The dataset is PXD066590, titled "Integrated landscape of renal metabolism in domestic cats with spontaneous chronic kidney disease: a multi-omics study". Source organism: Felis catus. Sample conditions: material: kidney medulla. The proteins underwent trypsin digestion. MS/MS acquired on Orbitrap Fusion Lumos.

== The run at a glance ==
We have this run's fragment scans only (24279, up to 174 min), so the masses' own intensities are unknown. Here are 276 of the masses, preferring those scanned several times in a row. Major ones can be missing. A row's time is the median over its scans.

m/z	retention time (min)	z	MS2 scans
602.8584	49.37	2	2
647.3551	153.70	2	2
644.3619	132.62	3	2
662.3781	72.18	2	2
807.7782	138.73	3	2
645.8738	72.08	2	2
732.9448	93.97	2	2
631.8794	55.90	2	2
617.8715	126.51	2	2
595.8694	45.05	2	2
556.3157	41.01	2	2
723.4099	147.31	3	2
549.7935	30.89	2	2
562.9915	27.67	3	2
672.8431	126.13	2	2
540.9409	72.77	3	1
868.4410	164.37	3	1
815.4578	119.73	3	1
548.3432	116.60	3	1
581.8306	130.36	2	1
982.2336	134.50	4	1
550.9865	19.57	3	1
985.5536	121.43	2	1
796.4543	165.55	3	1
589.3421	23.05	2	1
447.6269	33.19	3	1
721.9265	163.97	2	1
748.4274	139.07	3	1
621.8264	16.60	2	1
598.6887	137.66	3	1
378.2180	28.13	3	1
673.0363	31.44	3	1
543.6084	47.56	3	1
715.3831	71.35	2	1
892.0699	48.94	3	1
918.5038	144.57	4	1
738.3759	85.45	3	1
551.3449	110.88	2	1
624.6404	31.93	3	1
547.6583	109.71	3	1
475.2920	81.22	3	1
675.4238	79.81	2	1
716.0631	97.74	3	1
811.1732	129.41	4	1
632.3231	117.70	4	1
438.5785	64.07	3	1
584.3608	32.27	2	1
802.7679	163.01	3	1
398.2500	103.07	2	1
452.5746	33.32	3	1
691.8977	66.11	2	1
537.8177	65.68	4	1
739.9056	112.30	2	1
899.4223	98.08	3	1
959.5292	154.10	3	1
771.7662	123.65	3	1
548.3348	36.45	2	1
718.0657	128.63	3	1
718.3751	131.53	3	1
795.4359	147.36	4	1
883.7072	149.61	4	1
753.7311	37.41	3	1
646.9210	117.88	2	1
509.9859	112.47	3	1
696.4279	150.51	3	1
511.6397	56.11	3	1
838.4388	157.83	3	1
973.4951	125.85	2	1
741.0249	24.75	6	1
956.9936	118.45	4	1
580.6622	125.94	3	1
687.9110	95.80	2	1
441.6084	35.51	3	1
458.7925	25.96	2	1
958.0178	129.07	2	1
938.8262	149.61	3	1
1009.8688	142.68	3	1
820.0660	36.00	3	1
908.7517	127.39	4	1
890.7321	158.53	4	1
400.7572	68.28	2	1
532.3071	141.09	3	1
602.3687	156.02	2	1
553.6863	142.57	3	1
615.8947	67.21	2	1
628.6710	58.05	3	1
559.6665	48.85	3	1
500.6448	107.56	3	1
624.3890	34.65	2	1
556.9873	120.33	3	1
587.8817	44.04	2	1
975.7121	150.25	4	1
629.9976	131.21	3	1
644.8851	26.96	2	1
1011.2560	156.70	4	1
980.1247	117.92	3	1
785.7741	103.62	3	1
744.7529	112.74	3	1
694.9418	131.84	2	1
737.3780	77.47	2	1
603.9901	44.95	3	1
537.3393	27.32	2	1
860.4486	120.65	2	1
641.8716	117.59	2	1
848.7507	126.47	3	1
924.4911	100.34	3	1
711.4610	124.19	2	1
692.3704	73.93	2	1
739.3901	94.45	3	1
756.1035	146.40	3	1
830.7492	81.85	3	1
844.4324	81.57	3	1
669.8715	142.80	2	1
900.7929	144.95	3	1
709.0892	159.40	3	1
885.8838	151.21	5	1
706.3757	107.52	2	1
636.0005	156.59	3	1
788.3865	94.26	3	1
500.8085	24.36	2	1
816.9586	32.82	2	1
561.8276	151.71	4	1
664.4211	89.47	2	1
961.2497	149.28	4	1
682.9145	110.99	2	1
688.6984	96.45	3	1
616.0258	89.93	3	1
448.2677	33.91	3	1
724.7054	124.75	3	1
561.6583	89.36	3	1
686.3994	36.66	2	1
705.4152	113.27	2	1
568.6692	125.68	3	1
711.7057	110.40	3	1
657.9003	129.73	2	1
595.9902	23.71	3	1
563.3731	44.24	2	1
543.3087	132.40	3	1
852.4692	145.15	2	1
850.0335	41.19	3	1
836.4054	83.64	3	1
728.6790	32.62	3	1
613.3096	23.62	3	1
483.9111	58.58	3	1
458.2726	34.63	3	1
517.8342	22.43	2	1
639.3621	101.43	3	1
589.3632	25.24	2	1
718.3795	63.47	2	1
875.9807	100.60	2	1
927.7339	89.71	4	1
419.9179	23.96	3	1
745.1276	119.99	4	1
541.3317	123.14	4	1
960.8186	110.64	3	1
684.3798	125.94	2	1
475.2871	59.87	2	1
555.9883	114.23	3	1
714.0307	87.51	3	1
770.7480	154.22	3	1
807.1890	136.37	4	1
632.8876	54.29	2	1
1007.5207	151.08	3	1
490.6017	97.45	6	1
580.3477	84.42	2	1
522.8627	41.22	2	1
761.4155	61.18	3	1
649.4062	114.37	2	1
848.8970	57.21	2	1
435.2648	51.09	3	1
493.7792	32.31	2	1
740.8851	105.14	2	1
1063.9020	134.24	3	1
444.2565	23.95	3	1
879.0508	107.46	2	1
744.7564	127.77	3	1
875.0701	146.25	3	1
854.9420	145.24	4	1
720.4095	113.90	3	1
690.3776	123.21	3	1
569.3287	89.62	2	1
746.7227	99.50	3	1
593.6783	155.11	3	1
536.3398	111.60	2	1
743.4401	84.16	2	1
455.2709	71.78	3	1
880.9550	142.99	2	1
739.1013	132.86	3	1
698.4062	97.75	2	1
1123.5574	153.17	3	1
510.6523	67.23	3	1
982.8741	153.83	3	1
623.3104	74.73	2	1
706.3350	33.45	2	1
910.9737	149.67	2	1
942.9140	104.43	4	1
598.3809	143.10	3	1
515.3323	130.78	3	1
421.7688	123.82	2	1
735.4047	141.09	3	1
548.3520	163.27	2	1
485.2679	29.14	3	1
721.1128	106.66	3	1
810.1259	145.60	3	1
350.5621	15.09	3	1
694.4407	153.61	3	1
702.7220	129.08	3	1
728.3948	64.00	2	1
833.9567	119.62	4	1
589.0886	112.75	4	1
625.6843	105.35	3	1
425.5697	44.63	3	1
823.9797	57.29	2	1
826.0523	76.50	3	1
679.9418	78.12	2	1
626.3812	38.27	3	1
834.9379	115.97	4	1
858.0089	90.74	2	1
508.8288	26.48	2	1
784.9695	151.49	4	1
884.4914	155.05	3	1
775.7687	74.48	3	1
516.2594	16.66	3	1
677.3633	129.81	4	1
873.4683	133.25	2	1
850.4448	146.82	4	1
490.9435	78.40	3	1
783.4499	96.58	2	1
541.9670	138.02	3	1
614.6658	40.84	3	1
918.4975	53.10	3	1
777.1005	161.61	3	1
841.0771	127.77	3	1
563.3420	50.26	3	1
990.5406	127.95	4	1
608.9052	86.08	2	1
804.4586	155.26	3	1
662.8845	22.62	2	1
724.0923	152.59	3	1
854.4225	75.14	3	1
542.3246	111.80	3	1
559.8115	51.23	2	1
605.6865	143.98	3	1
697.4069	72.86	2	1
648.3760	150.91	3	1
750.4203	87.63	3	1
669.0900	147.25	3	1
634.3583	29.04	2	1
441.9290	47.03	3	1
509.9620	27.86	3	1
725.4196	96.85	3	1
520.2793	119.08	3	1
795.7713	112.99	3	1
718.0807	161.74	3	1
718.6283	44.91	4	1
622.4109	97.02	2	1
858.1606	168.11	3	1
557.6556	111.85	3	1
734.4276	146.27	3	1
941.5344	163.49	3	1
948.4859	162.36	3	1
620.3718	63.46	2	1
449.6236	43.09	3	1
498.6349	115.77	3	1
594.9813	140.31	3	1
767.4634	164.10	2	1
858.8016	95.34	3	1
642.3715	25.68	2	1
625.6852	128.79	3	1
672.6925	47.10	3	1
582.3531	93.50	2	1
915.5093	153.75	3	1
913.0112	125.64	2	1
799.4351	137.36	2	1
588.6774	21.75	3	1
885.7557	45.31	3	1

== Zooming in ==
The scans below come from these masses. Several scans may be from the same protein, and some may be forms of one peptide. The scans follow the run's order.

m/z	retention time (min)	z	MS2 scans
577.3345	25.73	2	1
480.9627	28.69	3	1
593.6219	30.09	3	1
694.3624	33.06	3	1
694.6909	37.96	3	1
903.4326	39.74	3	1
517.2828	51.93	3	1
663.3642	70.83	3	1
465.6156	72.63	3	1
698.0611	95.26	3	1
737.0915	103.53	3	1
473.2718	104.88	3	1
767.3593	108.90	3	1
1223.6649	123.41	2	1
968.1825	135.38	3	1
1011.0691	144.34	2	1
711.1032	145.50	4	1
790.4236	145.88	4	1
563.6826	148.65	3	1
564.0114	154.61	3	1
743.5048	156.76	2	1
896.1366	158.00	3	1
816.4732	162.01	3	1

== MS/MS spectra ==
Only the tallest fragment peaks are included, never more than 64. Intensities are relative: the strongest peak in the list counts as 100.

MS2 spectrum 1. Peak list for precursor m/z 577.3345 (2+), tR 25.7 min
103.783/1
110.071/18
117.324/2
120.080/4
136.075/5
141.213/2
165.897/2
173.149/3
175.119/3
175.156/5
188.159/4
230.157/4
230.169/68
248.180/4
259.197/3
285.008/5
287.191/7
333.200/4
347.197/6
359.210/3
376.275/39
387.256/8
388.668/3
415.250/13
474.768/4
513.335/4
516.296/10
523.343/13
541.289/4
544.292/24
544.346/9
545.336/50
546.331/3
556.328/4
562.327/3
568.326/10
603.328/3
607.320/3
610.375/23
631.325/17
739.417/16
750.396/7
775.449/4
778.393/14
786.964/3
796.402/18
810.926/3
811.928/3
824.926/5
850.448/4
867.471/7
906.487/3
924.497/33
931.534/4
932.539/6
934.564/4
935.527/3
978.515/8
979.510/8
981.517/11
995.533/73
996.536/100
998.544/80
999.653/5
Suggested sequence: unassigned

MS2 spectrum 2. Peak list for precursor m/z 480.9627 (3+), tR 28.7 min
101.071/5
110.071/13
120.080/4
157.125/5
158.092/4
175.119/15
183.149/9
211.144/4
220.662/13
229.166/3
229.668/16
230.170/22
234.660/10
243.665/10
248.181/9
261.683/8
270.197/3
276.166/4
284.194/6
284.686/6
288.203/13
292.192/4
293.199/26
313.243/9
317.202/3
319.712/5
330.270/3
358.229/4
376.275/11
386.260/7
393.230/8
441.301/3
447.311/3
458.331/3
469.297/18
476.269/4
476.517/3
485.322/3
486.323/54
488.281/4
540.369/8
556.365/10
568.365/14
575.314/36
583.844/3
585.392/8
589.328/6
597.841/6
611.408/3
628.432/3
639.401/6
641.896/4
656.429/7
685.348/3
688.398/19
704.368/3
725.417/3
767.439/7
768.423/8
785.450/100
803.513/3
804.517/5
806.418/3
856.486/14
Suggested sequence: QK[TMT6plex]VAPLGTELR, probability 99%
Fragment annotation:
| m/z | ion |
|---|---|
| 175.119 | y1 |
| 288.203 | y2 |
| 575.314 | y5 |
| 688.398 | y6 |
| 785.450 | y7 |
| 393.230 | y7^2+ |
| 856.486 | y8 |
| 486.323 | b2 |
| 243.665 | b2^2+ |
| 585.392 | b3 |
| 293.199 | b3^2+ |
| 656.429 | b4 |
| 158.092 | y1-NH3 |
| 767.439 | y7-H2O |
| 768.423 | y7-NH3 |
| 469.297 | b2-NH3 |
| 234.660 | b2-H2O^2+ |
| 568.365 | b3-NH3 |
| 284.194 | b3-H2O^2+ |
| 284.686 | b3-NH3^2+ |
| 639.401 | b4-NH3 |
| 319.712 | b4-H2O^2+ |
| 101.071 | a1 |
| 458.331 | a2 |
| 628.432 | a4 |
| 183.149 | int. PL-CO |
| 211.144 | int. PL |
| 230.170 | tag ion |

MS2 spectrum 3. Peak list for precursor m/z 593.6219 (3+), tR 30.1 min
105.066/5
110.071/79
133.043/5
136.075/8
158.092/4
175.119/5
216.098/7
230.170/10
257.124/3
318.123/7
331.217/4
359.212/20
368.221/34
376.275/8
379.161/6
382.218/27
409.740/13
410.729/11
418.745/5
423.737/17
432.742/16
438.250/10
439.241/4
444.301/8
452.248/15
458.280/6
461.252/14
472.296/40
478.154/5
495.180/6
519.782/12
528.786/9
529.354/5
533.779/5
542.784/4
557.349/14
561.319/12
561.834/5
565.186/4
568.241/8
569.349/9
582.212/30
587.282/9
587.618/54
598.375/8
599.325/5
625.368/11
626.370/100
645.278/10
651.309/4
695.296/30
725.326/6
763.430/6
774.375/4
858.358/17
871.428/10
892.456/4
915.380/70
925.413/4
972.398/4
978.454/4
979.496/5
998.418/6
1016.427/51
Suggested sequence: [TMT6plex]-ELPGHTGYLSC[Carbamidomethyl]C[Carbamidomethyl]R, probability 99%
Fragment annotation:
| m/z | ion |
|---|---|
| 175.119 | y1 |
| 495.180 | y3 |
| 582.212 | y4 |
| 695.296 | y5 |
| 858.358 | y6 |
| 915.380 | y7 |
| 1016.427 | y8 |
| 359.212 | b1 |
| 472.296 | b2 |
| 569.349 | b3 |
| 626.370 | b4 |
| 763.430 | b5 |
| 382.218 | b5^2+ |
| 432.742 | b6^2+ |
| 461.252 | b7^2+ |
| 542.784 | b8^2+ |
| 599.325 | b9^2+ |
| 158.092 | y1-NH3 |
| 318.123 | y2-NH3 |
| 478.154 | y3-NH3 |
| 565.186 | y4-NH3 |
| 998.418 | y8-H2O |
| 568.241 | y9-H2O^2+ |
| 645.278 | y11-H2O^2+ |
| 423.737 | b6-H2O^2+ |
| 452.248 | b7-H2O^2+ |
| 533.779 | b8-H2O^2+ |
| 331.217 | a1 |
| 444.301 | a2 |
| 598.375 | a4 |
| 587.618 | prec-H2O^3+ |
| 110.071 | H immonium |
| 133.043 | C(cam) immonium |
| 136.075 | Y immonium |
| 230.170 | tag ion |

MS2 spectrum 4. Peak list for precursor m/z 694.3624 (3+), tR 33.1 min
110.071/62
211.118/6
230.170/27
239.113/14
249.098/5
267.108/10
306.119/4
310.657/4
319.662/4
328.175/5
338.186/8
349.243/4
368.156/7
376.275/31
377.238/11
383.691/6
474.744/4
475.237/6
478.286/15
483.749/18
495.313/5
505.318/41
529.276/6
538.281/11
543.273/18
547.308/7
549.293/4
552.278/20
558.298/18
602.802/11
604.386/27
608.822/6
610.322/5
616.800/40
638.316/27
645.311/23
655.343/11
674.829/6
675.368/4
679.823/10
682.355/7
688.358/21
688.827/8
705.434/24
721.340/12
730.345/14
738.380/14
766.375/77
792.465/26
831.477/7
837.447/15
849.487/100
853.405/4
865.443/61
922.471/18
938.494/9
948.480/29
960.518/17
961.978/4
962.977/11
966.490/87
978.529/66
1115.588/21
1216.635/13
Suggested sequence: [TMT6plex]-FTC[Carbamidomethyl]QVTHEGSTVEK[TMT6plex], probability 99%
Fragment annotation:
| m/z | ion |
|---|---|
| 376.275 | y1 |
| 505.318 | y2 |
| 604.386 | y3 |
| 705.434 | y4 |
| 792.465 | y5 |
| 849.487 | y6 |
| 978.529 | y7 |
| 1115.588 | y8 |
| 558.298 | y8^2+ |
| 1216.635 | y9 |
| 608.822 | y9^2+ |
| 377.238 | b1 |
| 478.286 | b2 |
| 638.316 | b3 |
| 766.375 | b4 |
| 865.443 | b5 |
| 966.490 | b6 |
| 552.278 | b7^2+ |
| 616.800 | b8^2+ |
| 645.311 | b9^2+ |
| 688.827 | b10^2+ |
| 853.405 | b13^2+ |
| 831.477 | y6-H2O |
| 960.518 | y7-H2O |
| 549.293 | y8-H2O^2+ |
| 948.480 | b6-H2O |
| 543.273 | b7-H2O^2+ |
| 679.823 | b10-H2O^2+ |
| 730.345 | b11-H2O^2+ |
| 349.243 | a1 |
| 610.322 | a3 |
| 738.380 | a4 |
| 837.447 | a5 |
| 938.494 | a6 |
| 688.358 | prec-H2O^3+ |
| 211.118 | int. TH-CO |
| 239.113 | int. TH |
| 249.098 | int. HE-H2O |
| 267.108 | int. HE |
| 368.156 | int. THE |
| 110.071 | H immonium |
| 230.170 | tag ion |

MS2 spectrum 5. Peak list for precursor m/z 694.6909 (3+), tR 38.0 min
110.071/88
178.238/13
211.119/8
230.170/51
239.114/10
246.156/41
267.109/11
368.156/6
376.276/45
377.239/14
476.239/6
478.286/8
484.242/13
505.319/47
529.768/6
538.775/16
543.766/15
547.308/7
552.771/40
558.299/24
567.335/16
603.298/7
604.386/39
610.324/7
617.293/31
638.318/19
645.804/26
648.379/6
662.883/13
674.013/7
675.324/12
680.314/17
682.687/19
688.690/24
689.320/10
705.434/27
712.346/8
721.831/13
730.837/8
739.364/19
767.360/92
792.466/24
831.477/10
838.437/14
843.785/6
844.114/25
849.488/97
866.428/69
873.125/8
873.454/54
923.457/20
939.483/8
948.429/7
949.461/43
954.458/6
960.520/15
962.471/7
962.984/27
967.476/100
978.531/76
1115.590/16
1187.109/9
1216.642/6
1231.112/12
Compared with scan 4, the neutral mass is about 0.99 Da heavier. The peaks in common include that scan's y3, y4, y5, y6, y7, y8, y8^2+ and y9. Moved by the same mass, divided by the ion's charge: scan 4's b4 to 767.360, b5 to 866.428, b6 to 967.476, b7^2+ to 552.771, b8^2+ to 617.293.
Suggested sequence: [TMT6plex]-FTC[Carbamidomethyl]Q[Deamidated]VTHEGSTVEK[TMT6plex], probability 99%
Fragment annotation:
| m/z | ion |
|---|---|
| 376.276 | y1 |
| 505.319 | y2 |
| 604.386 | y3 |
| 705.434 | y4 |
| 792.466 | y5 |
| 849.488 | y6 |
| 978.531 | y7 |
| 1115.590 | y8 |
| 558.299 | y8^2+ |
| 1216.642 | y9 |
| 377.239 | b1 |
| 478.286 | b2 |
| 638.318 | b3 |
| 767.360 | b4 |
| 866.428 | b5 |
| 967.476 | b6 |
| 552.771 | b7^2+ |
| 617.293 | b8^2+ |
| 645.804 | b9^2+ |
| 689.320 | b10^2+ |
| 831.477 | y6-H2O |
| 960.520 | y7-H2O |
| 949.461 | b6-H2O |
| 543.766 | b7-H2O^2+ |
| 680.314 | b10-H2O^2+ |
| 730.837 | b11-H2O^2+ |
| 610.324 | a3 |
| 739.364 | a4 |
| 838.437 | a5 |
| 939.483 | a6 |
| 688.690 | prec-H2O^3+ |
| 211.119 | int. TH-CO |
| 239.114 | int. TH |
| 267.109 | int. HE |
| 368.156 | int. THE |
| 110.071 | H immonium |
| 230.170 | tag ion |

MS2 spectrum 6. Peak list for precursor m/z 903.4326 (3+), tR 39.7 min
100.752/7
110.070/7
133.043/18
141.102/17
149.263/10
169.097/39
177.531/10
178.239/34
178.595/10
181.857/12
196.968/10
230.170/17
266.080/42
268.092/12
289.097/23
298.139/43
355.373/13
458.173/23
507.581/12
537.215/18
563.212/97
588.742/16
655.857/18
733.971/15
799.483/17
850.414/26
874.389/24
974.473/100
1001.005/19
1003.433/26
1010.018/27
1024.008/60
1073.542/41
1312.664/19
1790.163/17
Suggested sequence: FTC[Carbamidomethyl]QVTHEGSTVEK[TMT6plex]NVVPAEC[Carbamidomethyl]S, probability 90%
Fragment annotation:
| m/z | ion |
|---|---|
| 266.080 | y2 |
| 563.212 | y5 |
| 537.215 | b4 |
| 874.389 | b7 |
| 1003.433 | b8 |
| 974.473 | b15^2+ |
| 1024.008 | b16^2+ |
| 1073.542 | b17^2+ |
| 141.102 | int. PA-CO |
| 169.097 | int. PA |
| 289.097 | int. C[Carbamidomethyl]Q |
| 298.139 | int. PAE |
| 458.173 | int. PAEC[Carbamidomethyl] |
| 110.070 | H immonium |
| 133.043 | C(cam) immonium |
| 230.170 | tag ion |

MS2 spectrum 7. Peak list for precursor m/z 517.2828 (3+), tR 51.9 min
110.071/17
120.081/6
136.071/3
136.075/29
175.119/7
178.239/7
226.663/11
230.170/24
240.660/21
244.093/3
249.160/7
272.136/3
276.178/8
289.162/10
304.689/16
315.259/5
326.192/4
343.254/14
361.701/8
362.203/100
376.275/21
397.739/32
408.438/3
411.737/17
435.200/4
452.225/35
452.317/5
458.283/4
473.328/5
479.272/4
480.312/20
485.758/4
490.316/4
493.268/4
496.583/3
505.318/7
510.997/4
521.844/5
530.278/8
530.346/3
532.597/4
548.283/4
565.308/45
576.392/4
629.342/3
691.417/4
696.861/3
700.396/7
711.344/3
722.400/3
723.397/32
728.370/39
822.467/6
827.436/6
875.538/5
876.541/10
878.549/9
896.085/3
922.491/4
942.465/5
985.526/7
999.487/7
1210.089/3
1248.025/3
Suggested sequence: [TMT6plex]-IHAGDVYLYGGR, probability 99%
Fragment annotation:
| m/z | ion |
|---|---|
| 175.119 | y1 |
| 289.162 | y3 |
| 452.225 | y4 |
| 565.308 | y5 |
| 728.370 | y6 |
| 827.436 | y7 |
| 942.465 | y8 |
| 999.487 | y9 |
| 343.254 | b1 |
| 480.312 | b2 |
| 240.660 | b2^2+ |
| 276.178 | b3^2+ |
| 304.689 | b4^2+ |
| 723.397 | b5 |
| 362.203 | b5^2+ |
| 822.467 | b6 |
| 411.737 | b6^2+ |
| 985.526 | b7 |
| 493.268 | b7^2+ |
| 272.136 | y3-NH3 |
| 435.200 | y4-NH3 |
| 548.283 | y5-NH3 |
| 711.344 | y6-NH3 |
| 315.259 | a1 |
| 452.317 | a2 |
| 244.093 | int. AGD |
| 110.071 | H immonium |
| 136.075 | Y immonium |
| 230.170 | tag ion |

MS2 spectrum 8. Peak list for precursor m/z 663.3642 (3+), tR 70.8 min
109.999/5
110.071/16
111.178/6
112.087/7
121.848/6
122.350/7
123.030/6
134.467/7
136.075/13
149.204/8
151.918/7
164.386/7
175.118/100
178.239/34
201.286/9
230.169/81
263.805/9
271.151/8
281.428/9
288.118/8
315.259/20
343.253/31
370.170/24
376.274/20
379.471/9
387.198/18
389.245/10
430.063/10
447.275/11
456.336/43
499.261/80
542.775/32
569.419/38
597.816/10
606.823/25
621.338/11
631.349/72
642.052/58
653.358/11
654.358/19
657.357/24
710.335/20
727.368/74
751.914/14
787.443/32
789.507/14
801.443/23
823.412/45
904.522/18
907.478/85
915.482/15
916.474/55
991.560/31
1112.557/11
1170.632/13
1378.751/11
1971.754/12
Suggested sequence: no reliable match

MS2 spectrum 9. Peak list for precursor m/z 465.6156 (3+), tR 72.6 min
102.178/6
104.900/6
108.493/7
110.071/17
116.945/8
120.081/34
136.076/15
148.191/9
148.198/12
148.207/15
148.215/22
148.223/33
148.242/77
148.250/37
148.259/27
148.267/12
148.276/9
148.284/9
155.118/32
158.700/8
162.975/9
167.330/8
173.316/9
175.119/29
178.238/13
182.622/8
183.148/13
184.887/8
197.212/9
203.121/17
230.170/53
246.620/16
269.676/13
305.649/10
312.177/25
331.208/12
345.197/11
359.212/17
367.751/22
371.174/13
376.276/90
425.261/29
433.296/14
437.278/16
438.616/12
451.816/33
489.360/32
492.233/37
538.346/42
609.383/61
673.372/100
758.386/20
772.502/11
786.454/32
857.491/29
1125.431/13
Suggested sequence: [TMT6plex]-ELGSGLALIHR, probability 99%
Fragment annotation:
| m/z | ion |
|---|---|
| 175.119 | y1 |
| 312.177 | y2 |
| 425.261 | y3 |
| 538.346 | y4 |
| 269.676 | y4^2+ |
| 609.383 | y5 |
| 359.212 | b1 |
| 673.372 | b5 |
| 786.454 | b6 |
| 857.491 | b7 |
| 110.071 | H immonium |
| 230.170 | tag ion |

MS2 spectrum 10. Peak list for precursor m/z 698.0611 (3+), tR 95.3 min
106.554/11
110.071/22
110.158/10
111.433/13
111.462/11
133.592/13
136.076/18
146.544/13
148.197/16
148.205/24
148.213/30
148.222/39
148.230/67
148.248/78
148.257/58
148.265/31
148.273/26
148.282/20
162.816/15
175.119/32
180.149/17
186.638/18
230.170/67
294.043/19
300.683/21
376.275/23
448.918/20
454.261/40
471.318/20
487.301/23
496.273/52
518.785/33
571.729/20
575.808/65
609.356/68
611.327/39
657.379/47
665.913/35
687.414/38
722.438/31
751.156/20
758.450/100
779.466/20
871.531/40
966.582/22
Suggested sequence: [TMT6plex]-EHIIGQENAIATVGAAIR, probability 99%
Fragment annotation:
| m/z | ion |
|---|---|
| 175.119 | y1 |
| 487.301 | y5 |
| 687.414 | y7 |
| 758.450 | y8 |
| 871.531 | y9 |
| 496.273 | b2 |
| 609.356 | b3 |
| 722.438 | b4 |
| 779.466 | b5 |
| 454.261 | b6^2+ |
| 518.785 | b7^2+ |
| 575.808 | b8^2+ |
| 611.327 | b9^2+ |
| 110.071 | H immonium |
| 230.170 | tag ion |

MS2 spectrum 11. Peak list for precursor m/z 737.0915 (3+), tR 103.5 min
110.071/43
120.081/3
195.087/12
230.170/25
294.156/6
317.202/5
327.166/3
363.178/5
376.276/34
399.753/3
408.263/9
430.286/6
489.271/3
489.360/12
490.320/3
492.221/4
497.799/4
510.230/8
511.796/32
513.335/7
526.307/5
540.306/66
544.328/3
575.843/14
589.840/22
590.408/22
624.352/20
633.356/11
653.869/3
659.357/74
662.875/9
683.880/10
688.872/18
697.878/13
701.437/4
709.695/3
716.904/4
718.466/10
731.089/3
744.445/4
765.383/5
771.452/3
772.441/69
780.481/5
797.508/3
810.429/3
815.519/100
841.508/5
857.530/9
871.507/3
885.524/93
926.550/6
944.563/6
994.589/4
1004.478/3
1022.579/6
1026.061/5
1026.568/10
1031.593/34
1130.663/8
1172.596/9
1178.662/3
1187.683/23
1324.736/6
Suggested sequence: [TMT6plex]-SLGGDIIHGVSEPQTLK[TMT6plex], probability 99%
Fragment annotation:
| m/z | ion |
|---|---|
| 376.276 | y1 |
| 489.360 | y2 |
| 590.408 | y3 |
| 718.466 | y4 |
| 815.519 | y5 |
| 408.263 | y5^2+ |
| 944.563 | y6 |
| 1031.593 | y7 |
| 1130.663 | y8 |
| 1187.683 | y9 |
| 1324.736 | y10 |
| 662.875 | y10^2+ |
| 317.202 | b1 |
| 430.286 | b2 |
| 544.328 | b4 |
| 659.357 | b5 |
| 772.441 | b6 |
| 885.524 | b7 |
| 1022.579 | b8 |
| 511.796 | b8^2+ |
| 540.306 | b9^2+ |
| 589.840 | b10^2+ |
| 633.356 | b11^2+ |
| 697.878 | b12^2+ |
| 810.429 | b14^2+ |
| 701.437 | y4-NH3 |
| 797.508 | y5-H2O |
| 399.753 | y5-NH3^2+ |
| 926.550 | y6-H2O |
| 653.869 | y10-H2O^2+ |
| 624.352 | b11-H2O^2+ |
| 688.872 | b12-H2O^2+ |
| 744.445 | a6 |
| 857.530 | a7 |
| 994.589 | a8 |
| 731.089 | prec-H2O^3+ |
| 195.087 | int. HG |
| 294.156 | int. HGV |
| 327.166 | int. PQT |
| 110.071 | H immonium |
| 230.170 | tag ion |

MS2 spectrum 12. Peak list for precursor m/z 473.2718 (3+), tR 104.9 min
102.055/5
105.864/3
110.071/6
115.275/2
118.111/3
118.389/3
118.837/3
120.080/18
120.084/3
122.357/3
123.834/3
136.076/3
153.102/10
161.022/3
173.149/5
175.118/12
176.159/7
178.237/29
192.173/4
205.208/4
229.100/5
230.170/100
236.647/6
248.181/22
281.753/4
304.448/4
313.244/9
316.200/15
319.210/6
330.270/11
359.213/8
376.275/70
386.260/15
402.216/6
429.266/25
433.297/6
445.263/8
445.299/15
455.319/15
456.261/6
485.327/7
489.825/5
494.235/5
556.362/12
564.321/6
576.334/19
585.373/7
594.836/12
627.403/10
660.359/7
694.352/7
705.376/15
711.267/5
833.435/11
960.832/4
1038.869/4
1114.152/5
Suggested sequence: [TMT6plex]-AGAFEQLPSLR, probability 99%
Fragment annotation:
| m/z | ion |
|---|---|
| 175.118 | y1 |
| 236.647 | y4^2+ |
| 585.373 | y5 |
| 429.266 | b3 |
| 576.334 | b4 |
| 705.376 | b5 |
| 833.435 | b6 |
| 102.055 | E immonium |
| 120.080 | F immonium |
| 230.170 | tag ion |

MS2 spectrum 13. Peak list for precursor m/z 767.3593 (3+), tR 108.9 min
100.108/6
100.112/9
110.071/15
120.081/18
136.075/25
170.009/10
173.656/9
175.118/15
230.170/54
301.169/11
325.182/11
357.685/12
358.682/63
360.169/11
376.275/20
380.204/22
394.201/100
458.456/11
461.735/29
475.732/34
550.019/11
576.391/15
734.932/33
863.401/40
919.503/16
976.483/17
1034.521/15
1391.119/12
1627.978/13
Suggested sequence: [TMT6plex]-FSHDAYFYLGYQEQM[Oxidation]R, probability 90%
Fragment annotation:
| m/z | ion |
|---|---|
| 175.118 | y1 |
| 301.169 | b3^2+ |
| 358.682 | b4^2+ |
| 394.201 | b5^2+ |
| 475.732 | b6^2+ |
| 863.401 | y7-CH4SO |
| 976.483 | y8-CH4SO |
| 110.071 | H immonium |
| 120.081 | F immonium |
| 136.075 | Y immonium |
| 230.170 | tag ion |

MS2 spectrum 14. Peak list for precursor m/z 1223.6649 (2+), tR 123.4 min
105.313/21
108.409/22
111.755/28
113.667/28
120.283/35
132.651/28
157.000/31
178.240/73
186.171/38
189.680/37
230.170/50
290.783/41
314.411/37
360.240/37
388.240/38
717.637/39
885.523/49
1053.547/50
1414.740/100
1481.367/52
Suggested sequence: [TMT6plex]-SAPSVTLFPPSNEELSANK[TMT6plex], probability 60%
Fragment annotation:
| m/z | ion |
|---|---|
| 1414.740 | y11 |
| 388.240 | b2 |
| 885.523 | b7 |
| 360.240 | a2 |
| 230.170 | tag ion |

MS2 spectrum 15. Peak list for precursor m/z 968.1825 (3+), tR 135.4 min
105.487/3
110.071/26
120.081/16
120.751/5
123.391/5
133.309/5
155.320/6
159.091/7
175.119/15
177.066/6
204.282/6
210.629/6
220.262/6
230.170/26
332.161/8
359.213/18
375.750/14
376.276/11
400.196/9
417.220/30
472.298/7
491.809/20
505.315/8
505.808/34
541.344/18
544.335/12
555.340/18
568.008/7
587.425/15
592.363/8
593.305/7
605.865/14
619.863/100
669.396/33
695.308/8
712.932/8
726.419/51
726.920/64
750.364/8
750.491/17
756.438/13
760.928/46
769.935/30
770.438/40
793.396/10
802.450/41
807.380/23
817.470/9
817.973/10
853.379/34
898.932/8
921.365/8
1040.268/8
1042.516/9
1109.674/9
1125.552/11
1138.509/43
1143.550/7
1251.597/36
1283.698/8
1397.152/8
Suggested sequence: [TMT6plex]-K[TMT6plex]YPYVEVNSILGIDSAYDQNR, probability 99%
Fragment annotation:
| m/z | ion |
|---|---|
| 175.119 | y1 |
| 417.220 | y3 |
| 695.308 | y5 |
| 853.379 | y7 |
| 1138.509 | y10 |
| 1251.597 | y11 |
| 587.425 | b1 |
| 750.491 | b2 |
| 375.750 | b2^2+ |
| 505.808 | b4^2+ |
| 1109.674 | b5 |
| 555.340 | b5^2+ |
| 619.863 | b6^2+ |
| 669.396 | b7^2+ |
| 726.419 | b8^2+ |
| 769.935 | b9^2+ |
| 400.196 | y3-NH3 |
| 760.928 | b9-H2O^2+ |
| 817.470 | b10-H2O^2+ |
| 230.170 | tag ion |
| 726.920 | b8^2+ M+1 |
| 770.438 | b9^2+ M+1 |
| 817.973 | b10-H2O^2+ M+1 |

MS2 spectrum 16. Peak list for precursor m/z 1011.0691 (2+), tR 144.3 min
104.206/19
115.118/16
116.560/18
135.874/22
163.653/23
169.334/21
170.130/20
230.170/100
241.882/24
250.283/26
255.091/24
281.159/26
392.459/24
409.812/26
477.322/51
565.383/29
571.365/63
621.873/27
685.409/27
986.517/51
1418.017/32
Suggested sequence: [TMT6plex]-LLDNWDTLGSTVTK[TMT6plex], probability 90%
Fragment annotation:
| m/z | ion |
|---|---|
| 477.322 | y2 |
| 571.365 | b3 |
| 685.409 | b4 |
| 986.517 | b6 |
| 230.170 | tag ion |

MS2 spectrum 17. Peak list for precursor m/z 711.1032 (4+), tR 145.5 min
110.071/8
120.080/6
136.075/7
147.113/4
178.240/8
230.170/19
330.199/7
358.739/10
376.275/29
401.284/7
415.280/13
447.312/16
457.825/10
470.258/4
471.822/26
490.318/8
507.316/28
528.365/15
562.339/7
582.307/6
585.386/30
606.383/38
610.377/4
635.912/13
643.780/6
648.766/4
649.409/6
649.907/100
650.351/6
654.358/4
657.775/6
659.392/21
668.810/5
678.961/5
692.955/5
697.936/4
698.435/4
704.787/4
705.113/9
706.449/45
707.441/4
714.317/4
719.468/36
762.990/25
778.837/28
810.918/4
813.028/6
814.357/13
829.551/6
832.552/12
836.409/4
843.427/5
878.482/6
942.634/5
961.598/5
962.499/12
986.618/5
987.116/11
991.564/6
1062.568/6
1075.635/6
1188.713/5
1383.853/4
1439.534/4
Suggested sequence: [TMT6plex]-DMHYYQSC[Carbamidomethyl]LEAILQNSPDAK[TMT6plex], probability 90%
Fragment annotation:
| m/z | ion |
|---|---|
| 376.275 | y1 |
| 447.312 | y2 |
| 562.339 | y3 |
| 659.392 | y4 |
| 330.199 | y4^2+ |
| 657.775 | b8^2+ |
| 714.317 | b9^2+ |
| 778.837 | b10^2+ |
| 814.357 | b11^2+ |
| 648.766 | b8-H2O^2+ |
| 110.071 | H immonium |
| 136.075 | Y immonium |
| 230.170 | tag ion |

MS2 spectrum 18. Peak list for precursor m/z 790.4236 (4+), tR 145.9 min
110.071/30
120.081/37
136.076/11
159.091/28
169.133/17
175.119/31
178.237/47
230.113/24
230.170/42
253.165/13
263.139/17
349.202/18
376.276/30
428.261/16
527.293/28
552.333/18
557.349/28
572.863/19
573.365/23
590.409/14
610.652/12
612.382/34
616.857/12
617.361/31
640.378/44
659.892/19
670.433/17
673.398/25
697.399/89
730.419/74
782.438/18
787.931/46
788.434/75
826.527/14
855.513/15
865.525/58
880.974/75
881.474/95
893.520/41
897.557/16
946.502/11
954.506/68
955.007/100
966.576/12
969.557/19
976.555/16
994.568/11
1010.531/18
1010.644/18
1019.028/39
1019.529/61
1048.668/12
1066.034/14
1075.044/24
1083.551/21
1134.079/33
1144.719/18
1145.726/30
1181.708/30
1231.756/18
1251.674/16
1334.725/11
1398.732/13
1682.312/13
Suggested sequence: LREQIGPVTQEFWDNLEK[TMT6plex]ETEVLR, probability 99%
Fragment annotation:
| m/z | ion |
|---|---|
| 175.119 | y1 |
| 617.361 | y5 |
| 552.333 | y7^2+ |
| 616.857 | y8^2+ |
| 673.398 | y9^2+ |
| 730.419 | y10^2+ |
| 787.931 | y11^2+ |
| 880.974 | y12^2+ |
| 954.506 | y13^2+ |
| 1019.028 | y14^2+ |
| 527.293 | b4 |
| 640.378 | b5 |
| 697.399 | b6 |
| 349.202 | b6^2+ |
| 893.520 | b8 |
| 994.568 | b9 |
| 1251.674 | b11 |
| 1398.732 | b12 |
| 253.165 | b2-NH3 |
| 976.555 | b9-H2O |
| 612.382 | a5 |
| 865.525 | a8 |
| 966.576 | a9 |
| 230.113 | int. TQ |
| 120.081 | F immonium |
| 159.091 | W immonium |
| 230.170 | tag ion |
| 788.434 | y11^2+ M+1 |
| 881.474 | y12^2+ M+1 |
| 955.007 | y13^2+ M+1 |
| 1019.529 | y14^2+ M+1 |

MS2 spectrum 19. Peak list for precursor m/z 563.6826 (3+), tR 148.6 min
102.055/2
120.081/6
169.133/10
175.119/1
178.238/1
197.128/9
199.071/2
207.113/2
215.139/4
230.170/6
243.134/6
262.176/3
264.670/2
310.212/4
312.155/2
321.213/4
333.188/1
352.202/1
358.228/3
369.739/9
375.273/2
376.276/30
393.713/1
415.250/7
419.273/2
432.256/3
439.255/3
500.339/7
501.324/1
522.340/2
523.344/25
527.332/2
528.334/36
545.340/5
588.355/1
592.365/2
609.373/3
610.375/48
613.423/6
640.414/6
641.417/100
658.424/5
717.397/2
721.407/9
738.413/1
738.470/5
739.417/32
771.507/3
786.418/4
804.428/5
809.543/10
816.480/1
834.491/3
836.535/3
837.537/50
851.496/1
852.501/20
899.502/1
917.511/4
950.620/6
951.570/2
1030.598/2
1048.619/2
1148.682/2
Suggested sequence: [TMT6plex]-QGLLPVLESFK[TMT6plex], probability 99%
Fragment annotation:
| m/z | ion |
|---|---|
| 376.276 | y1 |
| 523.344 | y2 |
| 262.176 | y2^2+ |
| 610.375 | y3 |
| 739.417 | y4 |
| 852.501 | y5 |
| 951.570 | y6 |
| 1048.619 | y7 |
| 358.228 | b1 |
| 415.250 | b2 |
| 528.334 | b3 |
| 641.417 | b4 |
| 738.470 | b5 |
| 837.537 | b6 |
| 950.620 | b7 |
| 592.365 | y3-H2O |
| 721.407 | y4-H2O |
| 834.491 | y5-H2O |
| 1148.682 | b9-H2O |
| 500.339 | a3 |
| 613.423 | a4 |
| 809.543 | a6 |
| 169.133 | int. PV-CO |
| 197.128 | int. PV |
| 215.139 | int. LE-CO |
| 243.134 | int. LE |
| 310.212 | int. LPV |
| 439.255 | int. PVLE |
| 102.055 | E immonium |
| 120.081 | F immonium |
| 230.170 | tag ion |

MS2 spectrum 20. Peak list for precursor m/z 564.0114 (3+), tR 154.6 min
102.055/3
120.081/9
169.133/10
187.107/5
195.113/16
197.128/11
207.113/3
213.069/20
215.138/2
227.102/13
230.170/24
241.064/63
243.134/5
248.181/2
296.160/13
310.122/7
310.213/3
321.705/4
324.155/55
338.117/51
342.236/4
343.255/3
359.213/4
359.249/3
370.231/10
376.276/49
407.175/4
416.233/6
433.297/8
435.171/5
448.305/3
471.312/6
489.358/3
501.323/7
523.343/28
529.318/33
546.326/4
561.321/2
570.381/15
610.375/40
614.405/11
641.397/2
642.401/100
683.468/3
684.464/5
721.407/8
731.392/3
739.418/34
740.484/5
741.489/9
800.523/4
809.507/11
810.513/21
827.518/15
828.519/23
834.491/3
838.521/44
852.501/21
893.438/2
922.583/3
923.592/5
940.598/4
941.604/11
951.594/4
Compared with scan 19, the neutral mass is about 0.99 Da heavier. Shared peaks include that scan's y1, y2, y3, y4 and y5. Moved by the same mass: scan 19's b1 to 359.213, b2 to 416.233, b3 to 529.318, b4 to 642.401, b6 to 838.521.
Suggested sequence: [TMT6plex]-Q[Deamidated]GLLPVLESFK[TMT6plex], probability 99%
Fragment annotation:
| m/z | ion |
|---|---|
| 376.276 | y1 |
| 523.343 | y2 |
| 610.375 | y3 |
| 739.418 | y4 |
| 852.501 | y5 |
| 359.213 | b1 |
| 416.233 | b2 |
| 529.318 | b3 |
| 642.401 | b4 |
| 838.521 | b6 |
| 359.249 | y1-NH3 |
| 721.407 | y4-H2O |
| 834.491 | y5-H2O |
| 501.323 | a3 |
| 614.405 | a4 |
| 169.133 | int. PV-CO |
| 197.128 | int. PV |
| 215.138 | int. LE-CO |
| 243.134 | int. LE |
| 310.213 | int. LPV |
| 102.055 | E immonium |
| 120.081 | F immonium |
| 230.170 | tag ion |

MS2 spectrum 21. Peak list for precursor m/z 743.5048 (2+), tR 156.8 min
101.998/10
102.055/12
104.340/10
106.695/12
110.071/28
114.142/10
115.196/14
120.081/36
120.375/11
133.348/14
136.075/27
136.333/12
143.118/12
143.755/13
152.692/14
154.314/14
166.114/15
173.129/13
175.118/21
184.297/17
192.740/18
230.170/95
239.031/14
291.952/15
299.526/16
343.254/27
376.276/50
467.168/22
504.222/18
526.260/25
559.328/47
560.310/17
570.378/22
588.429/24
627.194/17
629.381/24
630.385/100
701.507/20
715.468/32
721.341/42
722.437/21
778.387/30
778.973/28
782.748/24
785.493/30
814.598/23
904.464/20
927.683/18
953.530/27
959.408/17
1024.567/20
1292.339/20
Suggested sequence: [TMT6plex]-LTDLILLVK[TMT6plex], probability 99%
Fragment annotation:
| m/z | ion |
|---|---|
| 376.276 | y1 |
| 588.429 | y3 |
| 701.507 | y4 |
| 814.598 | y5 |
| 927.683 | y6 |
| 343.254 | b1 |
| 559.328 | b3 |
| 785.493 | b5 |
| 230.170 | tag ion |

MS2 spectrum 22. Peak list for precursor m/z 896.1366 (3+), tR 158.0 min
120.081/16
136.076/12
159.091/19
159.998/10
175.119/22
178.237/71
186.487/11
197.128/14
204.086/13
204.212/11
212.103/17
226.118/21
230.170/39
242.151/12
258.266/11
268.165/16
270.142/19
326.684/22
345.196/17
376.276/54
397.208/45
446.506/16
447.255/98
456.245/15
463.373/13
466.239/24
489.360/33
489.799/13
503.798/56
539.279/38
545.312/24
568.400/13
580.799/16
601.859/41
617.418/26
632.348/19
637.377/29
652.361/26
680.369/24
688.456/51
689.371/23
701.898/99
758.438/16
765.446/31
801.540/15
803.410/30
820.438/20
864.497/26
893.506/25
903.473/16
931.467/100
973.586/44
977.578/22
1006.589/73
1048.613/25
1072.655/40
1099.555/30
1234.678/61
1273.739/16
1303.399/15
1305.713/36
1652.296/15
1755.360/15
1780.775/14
Suggested sequence: [TMT6plex]-DLSSGNQPAGPGAAGEALALLTSFGR, probability 99%
Fragment annotation:
| m/z | ion |
|---|---|
| 175.119 | y1 |
| 466.239 | y4 |
| 680.369 | y6 |
| 864.497 | y8 |
| 977.578 | y9 |
| 1048.613 | y10 |
| 1234.678 | y12 |
| 1305.713 | y13 |
| 345.196 | b1 |
| 545.312 | b3 |
| 632.348 | b4 |
| 689.371 | b5 |
| 803.410 | b6 |
| 931.467 | b7 |
| 1099.555 | b9 |
| 903.473 | a7 |
| 212.103 | int. GPG |
| 226.118 | int. PAG |
| 120.081 | F immonium |
| 230.170 | tag ion |

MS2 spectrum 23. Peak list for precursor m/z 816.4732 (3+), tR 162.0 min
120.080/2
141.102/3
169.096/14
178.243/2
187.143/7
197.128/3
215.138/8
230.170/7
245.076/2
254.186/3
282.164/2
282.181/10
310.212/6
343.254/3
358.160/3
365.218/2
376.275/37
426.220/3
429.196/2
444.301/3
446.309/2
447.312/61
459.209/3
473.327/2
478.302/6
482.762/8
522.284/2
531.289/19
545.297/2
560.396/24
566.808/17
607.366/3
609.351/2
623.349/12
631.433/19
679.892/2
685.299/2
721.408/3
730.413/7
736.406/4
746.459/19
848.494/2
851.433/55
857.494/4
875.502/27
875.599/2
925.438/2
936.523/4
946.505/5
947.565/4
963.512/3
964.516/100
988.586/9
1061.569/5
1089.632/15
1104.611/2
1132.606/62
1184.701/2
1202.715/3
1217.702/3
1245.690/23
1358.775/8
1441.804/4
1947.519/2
Suggested sequence: [TMT6plex]-ITYEDLPAIITIEDAIAK[TMT6plex], probability 99%
Fragment annotation:
| m/z | ion |
|---|---|
| 376.275 | y1 |
| 447.312 | y2 |
| 560.396 | y3 |
| 631.433 | y4 |
| 746.459 | y5 |
| 875.502 | y6 |
| 988.586 | y7 |
| 1089.632 | y8 |
| 1202.715 | y9 |
| 343.254 | b1 |
| 444.301 | b2 |
| 607.366 | b3 |
| 736.406 | b4 |
| 851.433 | b5 |
| 964.516 | b6 |
| 1061.569 | b7 |
| 1132.606 | b8 |
| 1245.690 | b9 |
| 1358.775 | b10 |
| 365.218 | y5-NH3^2+ |
| 857.494 | y6-H2O |
| 1184.701 | y9-H2O |
| 946.505 | b6-H2O |
| 1441.804 | b11-H2O |
| 936.523 | a6 |
| 1104.611 | a8 |
| 1217.702 | a9 |
| 141.102 | int. PA-CO |
| 169.096 | int. PA |
| 187.143 | int. IT-CO |
| 197.128 | int. IT-H2O |
| 215.138 | int. IT |
| 245.076 | int. ED |
| 282.181 | int. LPA |
| 358.160 | int. EDL |
| 429.196 | int. IEDA |
| 459.209 | int. TIED |
| 230.170 | tag ion |

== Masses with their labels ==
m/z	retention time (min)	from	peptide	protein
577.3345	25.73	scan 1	unknown	-
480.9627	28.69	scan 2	QK[TMT6plex]VAPLGTELR	APOA1
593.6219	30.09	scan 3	[TMT6plex]-ELPGHTGYLSC[Carbamidomethyl]C[Carbamidomethyl]R	GNB2
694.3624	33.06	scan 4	[TMT6plex]-FTC[Carbamidomethyl]QVTHEGSTVEK[TMT6plex]	Ig-like domain-containing protein (A0ABI7XR57)
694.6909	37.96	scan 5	[TMT6plex]-FTC[Carbamidomethyl]Q[Deamidated]VTHEGSTVEK[TMT6plex]	Ig-like domain-containing protein (A0ABI7XR57)
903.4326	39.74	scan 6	FTC[Carbamidomethyl]QVTHEGSTVEK[TMT6plex]NVVPAEC[Carbamidomethyl]S	a variant or close relative of Ig-like domain-containing protein (A0ABI7XR57)
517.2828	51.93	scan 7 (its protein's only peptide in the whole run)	[TMT6plex]-IHAGDVYLYGGR	Peptidase S1 domain-containing protein (A0ABI7WDS7) (rests on one peptide)
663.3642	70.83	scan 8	unknown	-
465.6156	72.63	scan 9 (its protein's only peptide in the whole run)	[TMT6plex]-ELGSGLALIHR	ERBB2 (rests on one peptide)
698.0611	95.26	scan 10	[TMT6plex]-EHIIGQENAIATVGAAIR	CLPB
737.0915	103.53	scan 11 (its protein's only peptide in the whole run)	[TMT6plex]-SLGGDIIHGVSEPQTLK[TMT6plex]	ICAM2 (rests on one peptide)
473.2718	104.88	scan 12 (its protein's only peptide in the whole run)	[TMT6plex]-AGAFEQLPSLR	TPBG (rests on one peptide)
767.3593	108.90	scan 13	[TMT6plex]-FSHDAYFYLGYQEQM[Oxidation]R	TTC38
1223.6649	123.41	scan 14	[TMT6plex]-SAPSVTLFPPSNEELSANK[TMT6plex] (uncertain)	Ig-like domain-containing protein (A0ABI7XR57), if the peptide is right
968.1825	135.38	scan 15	[TMT6plex]-K[TMT6plex]YPYVEVNSILGIDSAYDQNR	UGGT1
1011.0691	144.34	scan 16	[TMT6plex]-LLDNWDTLGSTVTK[TMT6plex]	APOA1
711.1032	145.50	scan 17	[TMT6plex]-DMHYYQSC[Carbamidomethyl]LEAILQNSPDAK[TMT6plex]	RRAGA
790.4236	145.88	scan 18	LREQIGPVTQEFWDNLEK[TMT6plex]ETEVLR	APOA1
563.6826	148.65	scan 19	[TMT6plex]-QGLLPVLESFK[TMT6plex]	APOA1
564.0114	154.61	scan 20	[TMT6plex]-Q[Deamidated]GLLPVLESFK[TMT6plex]	APOA1
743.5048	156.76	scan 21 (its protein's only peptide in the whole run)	[TMT6plex]-LTDLILLVK[TMT6plex]	OAS2 (rests on one peptide)
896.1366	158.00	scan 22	[TMT6plex]-DLSSGNQPAGPGAAGEALALLTSFGR	ESYT1
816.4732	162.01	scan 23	[TMT6plex]-ITYEDLPAIITIEDAIAK[TMT6plex]	XDH

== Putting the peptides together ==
- Scans 2, 16, 18, 19 and 20: 4 peptides of Apolipoprotein A-I (APOA1, A0ABI7YH13). These scans cover residues 119-156, 190-200 and 289-299 of its 316 residues.
- Scans 4, 5 and 6: 2 peptides of Ig-like domain-containing protein (A0ABI7XR57) or of its close relatives. Scan 14 may belong here too.